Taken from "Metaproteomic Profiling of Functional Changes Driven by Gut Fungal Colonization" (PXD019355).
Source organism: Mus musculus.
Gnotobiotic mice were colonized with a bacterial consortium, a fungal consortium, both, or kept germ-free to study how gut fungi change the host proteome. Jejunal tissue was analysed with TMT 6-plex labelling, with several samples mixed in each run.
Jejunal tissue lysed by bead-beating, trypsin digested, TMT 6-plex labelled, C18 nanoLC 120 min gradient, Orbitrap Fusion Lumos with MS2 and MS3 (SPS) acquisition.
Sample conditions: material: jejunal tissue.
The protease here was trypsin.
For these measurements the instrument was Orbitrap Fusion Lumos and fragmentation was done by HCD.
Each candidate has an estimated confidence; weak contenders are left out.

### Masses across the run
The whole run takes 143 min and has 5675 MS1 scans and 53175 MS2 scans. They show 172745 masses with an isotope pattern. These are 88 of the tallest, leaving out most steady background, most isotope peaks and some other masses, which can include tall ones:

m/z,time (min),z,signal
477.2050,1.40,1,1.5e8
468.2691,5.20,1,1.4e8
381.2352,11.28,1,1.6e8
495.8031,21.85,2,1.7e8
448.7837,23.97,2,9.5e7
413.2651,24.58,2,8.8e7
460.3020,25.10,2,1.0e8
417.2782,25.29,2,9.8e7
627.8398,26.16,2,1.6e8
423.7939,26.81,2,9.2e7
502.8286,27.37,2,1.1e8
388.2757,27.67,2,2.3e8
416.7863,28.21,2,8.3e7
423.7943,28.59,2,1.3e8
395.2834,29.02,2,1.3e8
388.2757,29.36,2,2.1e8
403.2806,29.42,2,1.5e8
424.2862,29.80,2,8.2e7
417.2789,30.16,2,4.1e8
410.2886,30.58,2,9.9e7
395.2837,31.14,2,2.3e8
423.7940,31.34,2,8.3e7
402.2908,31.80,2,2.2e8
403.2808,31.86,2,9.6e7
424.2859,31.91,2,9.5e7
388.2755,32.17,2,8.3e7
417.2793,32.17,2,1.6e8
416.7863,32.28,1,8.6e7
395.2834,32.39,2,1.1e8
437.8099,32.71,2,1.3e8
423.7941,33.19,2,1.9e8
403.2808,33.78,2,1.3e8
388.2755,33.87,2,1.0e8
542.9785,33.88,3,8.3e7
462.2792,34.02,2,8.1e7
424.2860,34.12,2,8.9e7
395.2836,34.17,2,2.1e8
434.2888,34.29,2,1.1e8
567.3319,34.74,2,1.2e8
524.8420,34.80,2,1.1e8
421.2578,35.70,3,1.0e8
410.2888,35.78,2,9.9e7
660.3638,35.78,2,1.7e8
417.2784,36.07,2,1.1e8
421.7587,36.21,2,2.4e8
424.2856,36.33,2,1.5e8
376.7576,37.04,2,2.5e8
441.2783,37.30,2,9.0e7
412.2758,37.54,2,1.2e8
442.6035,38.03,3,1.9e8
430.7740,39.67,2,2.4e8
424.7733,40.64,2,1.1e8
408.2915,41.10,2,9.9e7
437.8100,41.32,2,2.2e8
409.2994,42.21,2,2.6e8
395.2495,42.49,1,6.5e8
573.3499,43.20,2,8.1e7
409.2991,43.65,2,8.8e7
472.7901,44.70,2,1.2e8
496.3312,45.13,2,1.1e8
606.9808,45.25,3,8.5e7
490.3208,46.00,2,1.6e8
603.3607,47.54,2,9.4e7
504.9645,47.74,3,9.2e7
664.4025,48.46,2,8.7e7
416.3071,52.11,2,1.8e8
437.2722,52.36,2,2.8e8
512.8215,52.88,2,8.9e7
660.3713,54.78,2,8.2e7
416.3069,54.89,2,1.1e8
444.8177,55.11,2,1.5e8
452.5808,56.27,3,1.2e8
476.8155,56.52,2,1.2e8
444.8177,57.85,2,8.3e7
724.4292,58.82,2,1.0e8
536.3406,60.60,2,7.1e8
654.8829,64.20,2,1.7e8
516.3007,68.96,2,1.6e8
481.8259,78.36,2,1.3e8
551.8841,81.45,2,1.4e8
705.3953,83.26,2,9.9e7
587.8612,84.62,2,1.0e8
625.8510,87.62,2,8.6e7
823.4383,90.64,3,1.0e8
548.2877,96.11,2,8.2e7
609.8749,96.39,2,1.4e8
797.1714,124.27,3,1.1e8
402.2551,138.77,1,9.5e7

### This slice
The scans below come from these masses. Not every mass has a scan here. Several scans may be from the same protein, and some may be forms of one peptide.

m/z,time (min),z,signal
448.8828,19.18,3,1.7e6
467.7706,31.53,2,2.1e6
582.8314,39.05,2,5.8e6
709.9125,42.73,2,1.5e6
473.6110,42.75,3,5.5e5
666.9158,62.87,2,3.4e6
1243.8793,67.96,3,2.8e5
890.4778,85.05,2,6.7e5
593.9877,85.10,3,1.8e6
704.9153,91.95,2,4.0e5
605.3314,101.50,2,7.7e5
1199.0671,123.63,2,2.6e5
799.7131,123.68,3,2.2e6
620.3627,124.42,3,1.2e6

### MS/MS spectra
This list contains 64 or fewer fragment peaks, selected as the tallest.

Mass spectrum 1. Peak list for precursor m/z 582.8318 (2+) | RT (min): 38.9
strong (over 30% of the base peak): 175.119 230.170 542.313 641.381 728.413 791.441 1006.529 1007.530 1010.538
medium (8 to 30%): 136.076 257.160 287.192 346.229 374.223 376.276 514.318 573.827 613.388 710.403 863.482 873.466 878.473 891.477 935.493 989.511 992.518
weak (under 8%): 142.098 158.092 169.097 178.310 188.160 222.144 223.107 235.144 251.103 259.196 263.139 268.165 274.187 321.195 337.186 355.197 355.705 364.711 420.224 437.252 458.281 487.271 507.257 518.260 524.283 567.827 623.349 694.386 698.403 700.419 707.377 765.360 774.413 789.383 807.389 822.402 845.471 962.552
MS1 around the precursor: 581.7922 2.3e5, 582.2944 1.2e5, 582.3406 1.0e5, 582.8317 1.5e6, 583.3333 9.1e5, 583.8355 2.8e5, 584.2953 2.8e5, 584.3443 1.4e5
Putative peptide: (+229.16)-GSPAVSYVR (near certain, 99%)
Protein: Mucin-2 (Fcgbp, E9Q9C6)
Labelled peaks: immonium Y at 136.08, y1-NH3 at 158.09, int(PA) at 169.10, y1 at 175.12, int(SY-CO) at 223.11, cleaved tag at 230.17, int(YV-CO) at 235.14, int(SY) at 251.10, y2-NH3 at 257.16, a1 at 259.20, int(YV) at 263.14, int(PAV) at 268.17, y2 at 274.19, b1 at 287.19, a2 at 346.23, int(SPAV) at 355.20, b2 at 374.22, y3-NH3 at 420.22, y3 at 437.25, y4-NH3 at 507.26, a4 at 514.32, int(PAVSY) at 518.26, y4 at 524.28, b4 at 542.31, precursor-H2O++ at 573.83, a5 at 613.39, y5 at 623.35, b5 at 641.38, y6 at 694.39, a6 at 700.42, b6-H2O at 710.40, b6 at 728.41, y7-NH3 at 774.41, y7 at 791.44, a7 at 863.48, b7-H2O at 873.47, y8 at 878.47, b7 at 891.48

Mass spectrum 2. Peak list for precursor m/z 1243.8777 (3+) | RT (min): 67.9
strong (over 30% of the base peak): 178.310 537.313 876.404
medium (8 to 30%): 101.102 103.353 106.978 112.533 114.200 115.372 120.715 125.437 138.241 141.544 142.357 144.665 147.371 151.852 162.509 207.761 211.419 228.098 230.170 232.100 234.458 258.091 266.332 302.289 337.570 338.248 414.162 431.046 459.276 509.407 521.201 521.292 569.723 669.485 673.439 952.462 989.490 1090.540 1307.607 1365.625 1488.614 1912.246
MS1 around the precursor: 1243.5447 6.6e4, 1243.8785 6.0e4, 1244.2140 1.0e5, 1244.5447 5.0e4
Putative peptide: (+229.16)-TQAGC(+57.02)EITC(+57.02)PDNSHYELC(+57.02)GPPC(+57.02)PASC(+57.02)PPPAR as its M+1 isotope (toss-up, 60%)
Protein: Mucin-2 (Fcgbp, E9Q9C6), if the peptide is right
Labelled peaks: cleaved tag at 230.17, int(PDNS) at 414.16, b2 at 459.28, y5 at 537.31, b6 at 876.40, y9 at 952.46, b7 at 989.49, b8 at 1090.54

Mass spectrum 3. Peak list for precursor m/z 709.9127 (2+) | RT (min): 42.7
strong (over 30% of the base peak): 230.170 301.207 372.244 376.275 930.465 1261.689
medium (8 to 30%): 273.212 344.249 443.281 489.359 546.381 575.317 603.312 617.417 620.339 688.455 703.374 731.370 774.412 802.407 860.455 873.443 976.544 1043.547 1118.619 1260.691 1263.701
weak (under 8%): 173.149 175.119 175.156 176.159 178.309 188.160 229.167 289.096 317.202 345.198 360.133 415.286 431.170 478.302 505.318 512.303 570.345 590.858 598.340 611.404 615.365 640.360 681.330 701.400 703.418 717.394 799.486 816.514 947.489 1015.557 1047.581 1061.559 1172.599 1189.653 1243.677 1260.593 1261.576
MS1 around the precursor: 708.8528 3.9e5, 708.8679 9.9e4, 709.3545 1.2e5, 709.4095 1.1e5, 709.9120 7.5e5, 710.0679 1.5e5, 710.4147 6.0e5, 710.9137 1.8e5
Putative peptide: (+229.16)-AAAC(+57.02)QAAGIK(+229.16) (near certain, 99%)
Protein: Mucin-2 (Fcgbp, E9Q9C6)
Labelled peaks: cleaved tag at 230.17, a1 at 273.21, int(C(+57.02)Q) at 289.10, b1 at 301.21, a2 at 344.25, int(AC(+57.02)Q) at 360.13, b2 at 372.24, y1 at 376.28, a3 at 415.29, int(AAC(+57.02)Q) at 431.17, b3 at 443.28, y2 at 489.36, y3 at 546.38, a4 at 575.32, b4 at 603.31, y4 at 617.42, y5 at 688.46, precursor-NH3++ at 701.40, a5 at 703.37, b5 at 731.37, a6 at 774.41, y6-NH3 at 799.49, b6 at 802.41, y6 at 816.51, b7 at 873.44, b8 at 930.47, y7 at 976.54, a9 at 1015.56, b9 at 1043.55, y8 at 1047.58, y9 at 1118.62

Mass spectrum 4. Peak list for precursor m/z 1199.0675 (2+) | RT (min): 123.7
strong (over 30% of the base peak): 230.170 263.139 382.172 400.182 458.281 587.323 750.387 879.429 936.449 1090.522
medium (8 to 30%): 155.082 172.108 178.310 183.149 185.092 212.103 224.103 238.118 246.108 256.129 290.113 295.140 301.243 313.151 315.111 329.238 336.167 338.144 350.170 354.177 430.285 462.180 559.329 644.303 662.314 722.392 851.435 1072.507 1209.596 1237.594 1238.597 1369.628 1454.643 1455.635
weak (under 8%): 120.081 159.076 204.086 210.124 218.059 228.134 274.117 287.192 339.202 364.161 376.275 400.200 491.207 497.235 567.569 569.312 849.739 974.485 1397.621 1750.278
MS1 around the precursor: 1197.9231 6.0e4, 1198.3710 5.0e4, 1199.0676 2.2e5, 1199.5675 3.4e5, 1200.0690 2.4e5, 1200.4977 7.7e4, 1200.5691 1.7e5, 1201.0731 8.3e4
Putative peptide: (+229.16)-VEEYEGPGFC(+57.02)GPLAPGTGSPF (near certain, 99%)
Protein: Mucin-2 (Fcgbp, E9Q9C6)
Labelled peaks: immonium F at 120.08, int(GP) at 155.08, int(GT) at 159.08, int(SP) at 185.09, int(GPG) at 212.10, int(C(+57.02)G) at 218.06, cleaved tag at 230.17, int(PGT-H2O) at 238.12, int(TGS) at 246.11, int(PGT) at 256.13, y2 at 263.14, a1 at 301.24, int(PGTG) at 313.15, int(C(+57.02)GP) at 315.11, b1 at 329.24, int(GPLA) at 339.20, y3 at 350.17, int(PGTGS) at 400.18, a2 at 430.29, b2 at 458.28, int(PGFC(+57.02)) at 462.18, int(PGTGSP) at 497.24, a3 at 559.33, b3-H2O at 569.31, b3 at 587.32, y7-H2O at 644.30, y7 at 662.31, a4 at 722.39, b4 at 750.39, a5 at 851.44, b5 at 879.43, b6 at 936.45, b8-H2O at 1072.51, b8 at 1090.52, a9 at 1209.60, b9 at 1237.59, b9 isotope at 1238.60, a10 at 1369.63, b10 at 1397.62, b11 at 1454.64, b11 isotope at 1455.64

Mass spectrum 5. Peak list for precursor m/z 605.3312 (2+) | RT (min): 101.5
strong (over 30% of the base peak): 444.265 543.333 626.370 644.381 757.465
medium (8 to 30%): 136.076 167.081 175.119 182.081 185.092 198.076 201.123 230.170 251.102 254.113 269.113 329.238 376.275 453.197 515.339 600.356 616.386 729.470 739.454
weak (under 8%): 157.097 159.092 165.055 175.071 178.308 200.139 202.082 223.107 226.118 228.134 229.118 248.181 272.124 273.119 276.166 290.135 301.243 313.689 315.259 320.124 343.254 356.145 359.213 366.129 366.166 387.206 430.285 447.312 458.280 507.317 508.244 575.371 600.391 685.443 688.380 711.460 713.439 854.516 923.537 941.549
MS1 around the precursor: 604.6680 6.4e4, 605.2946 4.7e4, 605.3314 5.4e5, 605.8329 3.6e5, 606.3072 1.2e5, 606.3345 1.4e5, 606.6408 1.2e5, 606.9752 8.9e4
Putative peptide: (+229.16)-VDVTLPSSY (near certain, 99%)
Protein: Mucin-2 (Fcgbp, E9Q9C6)
Labelled peaks: immonium Y at 136.08, int(PS-CO) at 157.10, int(PS-H2O) at 167.08, int(SS) at 175.07, y1 at 182.08, int(PS) at 185.09, int(VT) at 201.12, cleaved tag at 230.17, y2-H2O at 251.10, int(PSS-H2O) at 254.11, y2 at 269.11, int(PSS) at 272.12, a1 at 301.24, b1 at 329.24, y3 at 356.15, b2 at 444.27, y4 at 453.20, a3 at 515.34, b3 at 543.33, a4 at 616.39, b4-H2O at 626.37, b4 at 644.38, a5 at 729.47, b5-H2O at 739.45, b5 at 757.47, b6 at 854.52, b7-H2O at 923.54, b7 at 941.55

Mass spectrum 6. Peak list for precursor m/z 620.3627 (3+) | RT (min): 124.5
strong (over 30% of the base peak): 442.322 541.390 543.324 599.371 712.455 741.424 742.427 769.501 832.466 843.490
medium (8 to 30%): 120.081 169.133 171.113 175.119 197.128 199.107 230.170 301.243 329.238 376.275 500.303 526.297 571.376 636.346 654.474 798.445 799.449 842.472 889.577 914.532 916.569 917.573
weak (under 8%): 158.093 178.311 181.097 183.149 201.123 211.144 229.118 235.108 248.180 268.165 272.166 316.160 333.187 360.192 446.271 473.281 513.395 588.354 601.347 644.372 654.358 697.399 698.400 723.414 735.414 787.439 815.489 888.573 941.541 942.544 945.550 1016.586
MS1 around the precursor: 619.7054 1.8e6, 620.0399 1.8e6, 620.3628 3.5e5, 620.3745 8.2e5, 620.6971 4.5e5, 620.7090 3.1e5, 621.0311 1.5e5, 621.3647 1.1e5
Putative peptide: (+229.16)-VNGVLMALPVYLAGGR (near certain, 99%)
Protein: Mucin-2 (Fcgbp, E9Q9C6)
Labelled peaks: y1-NH3 at 158.09, y1 at 175.12, cleaved tag at 230.17, a1 at 301.24, b1 at 329.24, int(PVY) at 360.19, y5 at 473.28, b3 at 500.30, a4 at 571.38, b4 at 599.37, y6 at 636.35, b5 at 712.46, y7 at 735.41, y8 at 832.47, b6 at 843.49, b7 at 914.53, y9 at 945.55, y10 at 1016.59
Probably mixed in: (+229.16)-VLVLDFVTPTPLGTR, 3+, precursor 619.71. Ions: y3 at 333.19, b2 at 442.32, y4 at 446.27, b3 at 541.39, y5 at 543.32, y6 at 644.37, b4 at 654.47, y7 at 741.42, b5 at 769.50, y8 at 842.47, b6 at 916.57, y9 at 941.54

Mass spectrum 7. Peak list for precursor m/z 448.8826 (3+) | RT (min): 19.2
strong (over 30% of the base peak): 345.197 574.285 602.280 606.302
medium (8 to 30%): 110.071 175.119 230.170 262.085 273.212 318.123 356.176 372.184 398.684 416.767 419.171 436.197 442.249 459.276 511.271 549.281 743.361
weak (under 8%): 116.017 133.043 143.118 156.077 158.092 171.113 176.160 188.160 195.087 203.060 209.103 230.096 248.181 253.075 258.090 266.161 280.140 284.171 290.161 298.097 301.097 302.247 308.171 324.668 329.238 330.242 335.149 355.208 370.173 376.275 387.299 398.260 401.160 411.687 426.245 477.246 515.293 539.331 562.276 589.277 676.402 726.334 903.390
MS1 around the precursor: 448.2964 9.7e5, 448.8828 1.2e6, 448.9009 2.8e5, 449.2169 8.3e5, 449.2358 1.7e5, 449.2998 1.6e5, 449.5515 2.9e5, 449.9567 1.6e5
Putative peptide: (+229.16)-DPC(+57.02)HGITC(+57.02)R (near certain, 99%)
Protein: Mucin-2 (Fcgbp, E9Q9C6)
Labelled peaks: immonium H at 110.07, immonium C(cam) at 133.04, int(GI-CO) at 143.12, y1-NH3 at 158.09, int(GI) at 171.11, y1 at 175.12, int(HG) at 195.09, int(PC(+57.02)-CO) at 230.10, cleaved tag at 230.17, int(PC(+57.02)) at 258.09, int(TC(+57.02)) at 262.09, int(C(+57.02)H) at 298.10, int(HGI) at 308.17, y2-NH3 at 318.12, y2 at 335.15, b1 at 345.20, b4++ at 370.17, y6++ at 372.18, b5++ at 398.68, y3-NH3 at 419.17, y3 at 436.20, b2 at 442.25, y4 at 549.28, a3 at 574.29, y5-NH3 at 589.28, b3 at 602.28, y5 at 606.30, y6-NH3 at 726.33, y6 at 743.36, y7 at 903.39

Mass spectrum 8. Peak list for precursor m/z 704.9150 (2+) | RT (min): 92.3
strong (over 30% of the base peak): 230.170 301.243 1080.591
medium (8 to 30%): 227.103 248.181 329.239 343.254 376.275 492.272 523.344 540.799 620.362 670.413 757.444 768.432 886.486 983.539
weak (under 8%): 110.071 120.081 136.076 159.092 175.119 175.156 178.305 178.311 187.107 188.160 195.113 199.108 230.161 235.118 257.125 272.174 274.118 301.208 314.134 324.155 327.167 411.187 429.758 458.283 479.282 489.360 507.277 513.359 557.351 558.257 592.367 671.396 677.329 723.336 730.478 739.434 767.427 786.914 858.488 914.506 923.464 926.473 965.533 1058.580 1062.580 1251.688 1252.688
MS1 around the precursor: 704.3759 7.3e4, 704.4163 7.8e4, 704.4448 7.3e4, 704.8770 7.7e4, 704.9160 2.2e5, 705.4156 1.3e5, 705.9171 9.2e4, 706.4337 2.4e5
Putative peptide: (+229.16)-VPPESFFK(+229.16) (near certain, 99%)
Protein: Mucin-2 (Fcgbp, E9Q9C6)
Labelled peaks: immonium F at 120.08, int(PP) at 195.11, int(PE-CO) at 199.11, int(PE) at 227.10, cleaved tag at 230.17, a1 at 301.24, int(PES) at 314.13, int(PPE) at 324.16, b1 at 329.24, y1 at 376.28, int(PPES) at 411.19, y6++ at 492.27, b3 at 523.34, y7++ at 540.80, int(PPESF) at 558.26, y3 at 670.41, y4-H2O at 739.43, y4 at 757.44, a6 at 858.49, b6 at 886.49, y6-H2O at 965.53, y6 at 983.54, y7-H2O at 1062.58, y7 at 1080.59

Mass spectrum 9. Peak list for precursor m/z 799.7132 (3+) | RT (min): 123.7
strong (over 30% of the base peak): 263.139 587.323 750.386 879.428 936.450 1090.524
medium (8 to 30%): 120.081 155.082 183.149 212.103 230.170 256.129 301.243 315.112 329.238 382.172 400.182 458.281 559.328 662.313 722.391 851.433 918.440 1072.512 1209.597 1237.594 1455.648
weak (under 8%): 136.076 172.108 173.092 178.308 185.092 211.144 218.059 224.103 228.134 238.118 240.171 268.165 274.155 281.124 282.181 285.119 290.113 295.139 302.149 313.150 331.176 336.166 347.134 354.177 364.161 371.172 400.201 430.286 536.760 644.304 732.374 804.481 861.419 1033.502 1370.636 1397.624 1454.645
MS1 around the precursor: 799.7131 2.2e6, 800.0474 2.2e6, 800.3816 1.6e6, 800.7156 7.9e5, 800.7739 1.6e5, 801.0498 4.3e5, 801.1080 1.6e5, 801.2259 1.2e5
Same neutral mass as scan 4, at another charge and at about the same time. The peaks in common include that scan's b5, b6, b8, b9, b10, b11, y2 and y7.
Putative peptide: (+229.16)-VEEYEGPGFC(+57.02)GPLAPGTGSPF (near certain, 99%)
Protein: Mucin-2 (Fcgbp, E9Q9C6)
Labelled peaks: immonium F at 120.08, immonium Y at 136.08, int(GP) at 155.08, int(PL-CO) at 183.15, int(SP) at 185.09, int(PL) at 211.14, int(GPG) at 212.10, int(C(+57.02)G) at 218.06, cleaved tag at 230.17, int(PGT-H2O) at 238.12, int(PGT) at 256.13, y2 at 263.14, int(GPL) at 268.17, int(PLA) at 282.18, a1 at 301.24, int(PGF) at 302.15, int(PGTG) at 313.15, int(C(+57.02)GP) at 315.11, b1 at 329.24, int(PGTGS) at 400.18, a2 at 430.29, b2 at 458.28, a3 at 559.33, b3 at 587.32, y7-H2O at 644.30, y7 at 662.31, a4 at 722.39, b4-H2O at 732.37, b4 at 750.39, a5 at 851.43, b5-H2O at 861.42, b5 at 879.43, b6-H2O at 918.44, b6 at 936.45, b7 at 1033.50, b8-H2O at 1072.51, b8 at 1090.52, a9 at 1209.60, b9 at 1237.59, b10 at 1397.62, b11 at 1454.65, b11 isotope at 1455.65

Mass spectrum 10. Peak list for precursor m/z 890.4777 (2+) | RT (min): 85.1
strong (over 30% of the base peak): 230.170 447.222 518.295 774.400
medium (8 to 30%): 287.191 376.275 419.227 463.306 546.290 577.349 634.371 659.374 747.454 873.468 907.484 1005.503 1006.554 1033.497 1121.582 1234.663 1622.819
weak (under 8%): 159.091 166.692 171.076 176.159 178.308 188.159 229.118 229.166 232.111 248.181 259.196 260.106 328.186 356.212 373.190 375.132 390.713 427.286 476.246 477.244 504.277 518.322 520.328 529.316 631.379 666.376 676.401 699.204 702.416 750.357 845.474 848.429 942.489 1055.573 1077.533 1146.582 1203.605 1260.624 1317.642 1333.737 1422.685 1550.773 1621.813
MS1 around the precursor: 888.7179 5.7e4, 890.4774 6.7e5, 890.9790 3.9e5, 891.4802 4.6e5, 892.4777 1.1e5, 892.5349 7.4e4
Putative peptide: (+229.16)-GC(+57.02)VLDVC(+57.02)LGGGSK(+229.16) (near certain, 99%)
Protein: Mucin-2 (Fcgbp, E9Q9C6)
Labelled peaks: int(LD) at 229.12, cleaved tag at 230.17, int(C(+57.02)V-CO) at 232.11, a1 at 259.20, int(C(+57.02)V) at 260.11, b1 at 287.19, int(VLD) at 328.19, int(C(+57.02)VL) at 373.19, int(DVC(+57.02)) at 375.13, y1 at 376.28, a2 at 419.23, b2 at 447.22, y2 at 463.31, a3 at 518.30, y3 at 520.33, b3 at 546.29, y4 at 577.35, a4 at 631.38, y5 at 634.37, b4 at 659.37, y6 at 747.45, b5 at 774.40, a6 at 845.47, b6 at 873.47, y7 at 907.48, a7 at 1005.50, y8 at 1006.55, b7 at 1033.50, y9 at 1121.58, b8 at 1146.58, b9 at 1203.61, y10 at 1234.66, b10 at 1260.62, b11 at 1317.64, y11 at 1333.74

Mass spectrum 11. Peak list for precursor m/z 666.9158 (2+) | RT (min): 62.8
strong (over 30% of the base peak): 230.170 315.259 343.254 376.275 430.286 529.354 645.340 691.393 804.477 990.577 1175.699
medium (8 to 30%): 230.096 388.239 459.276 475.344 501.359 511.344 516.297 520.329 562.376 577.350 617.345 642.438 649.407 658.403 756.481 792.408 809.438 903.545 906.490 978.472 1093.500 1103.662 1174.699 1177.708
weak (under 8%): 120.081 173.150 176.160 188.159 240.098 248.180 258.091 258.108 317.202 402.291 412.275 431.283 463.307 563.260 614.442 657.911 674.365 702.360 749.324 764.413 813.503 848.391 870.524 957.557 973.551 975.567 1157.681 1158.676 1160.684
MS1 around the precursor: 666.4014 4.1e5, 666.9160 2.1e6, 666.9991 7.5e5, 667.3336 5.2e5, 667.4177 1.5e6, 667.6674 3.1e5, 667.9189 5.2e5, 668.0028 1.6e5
Putative peptide: (+229.16)-ISVINGGSK(+229.16) (near certain, 99%)
Protein: Mucin-2 (Fcgbp, E9Q9C6)
Labelled peaks: cleaved tag at 230.17, a1 at 315.26, b1 at 343.25, y1 at 376.28, a2 at 402.29, b2-H2O at 412.28, b2 at 430.29, y2 at 463.31, a3 at 501.36, b3-H2O at 511.34, y3 at 520.33, b3 at 529.35, y4 at 577.35, a4 at 614.44, b4 at 642.44, precursor-H2O++ at 657.91, precursor-NH3++ at 658.40, y5-NH3 at 674.37, y5 at 691.39, b5 at 756.48, y6 at 804.48, b6 at 813.50, b7 at 870.52, y7 at 903.55, b8 at 957.56, y8-NH3 at 973.55, y8 at 990.58

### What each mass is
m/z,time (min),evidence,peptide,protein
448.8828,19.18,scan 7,(+229.16)-DPC(+57.02)HGITC(+57.02)R,Fcgbp
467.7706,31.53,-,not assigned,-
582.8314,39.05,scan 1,(+229.16)-GSPAVSYVR,Fcgbp
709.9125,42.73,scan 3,(+229.16)-AAAC(+57.02)QAAGIK(+229.16),Fcgbp
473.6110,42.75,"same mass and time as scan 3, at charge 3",(+229.16)-AAAC(+57.02)QAAGIK(+229.16),Fcgbp
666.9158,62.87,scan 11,(+229.16)-ISVINGGSK(+229.16),Fcgbp
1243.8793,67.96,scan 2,(+229.16)-TQAGC(+57.02)EITC(+57.02)PDNSHYELC(+57.02)GPPC(+57.02)PASC(+57.02)PPPAR as its M+1 isotope (uncertain),"Fcgbp, if the peptide is right"
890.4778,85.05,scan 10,(+229.16)-GC(+57.02)VLDVC(+57.02)LGGGSK(+229.16),Fcgbp
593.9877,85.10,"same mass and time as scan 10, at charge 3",(+229.16)-GC(+57.02)VLDVC(+57.02)LGGGSK(+229.16),Fcgbp
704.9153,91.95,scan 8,(+229.16)-VPPESFFK(+229.16),Fcgbp
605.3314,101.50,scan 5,(+229.16)-VDVTLPSSY,Fcgbp
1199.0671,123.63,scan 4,(+229.16)-VEEYEGPGFC(+57.02)GPLAPGTGSPF,Fcgbp
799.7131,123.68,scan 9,(+229.16)-VEEYEGPGFC(+57.02)GPLAPGTGSPF,Fcgbp
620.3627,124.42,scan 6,(+229.16)-VNGVLMALPVYLAGGR,Fcgbp

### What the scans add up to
- Scans 1, 3, 4, 5, 6, 7, 8, 9, 10 and 11: 9 peptides of Mucin-2 (Fcgbp, E9Q9C6). These scans cover residues 1223-1231, 1305-1313, 1336-1360, 1379-1387, 1449-1469, 1476-1496 and 1507-1516 of its 2583 residues. Scan 2 may belong here too.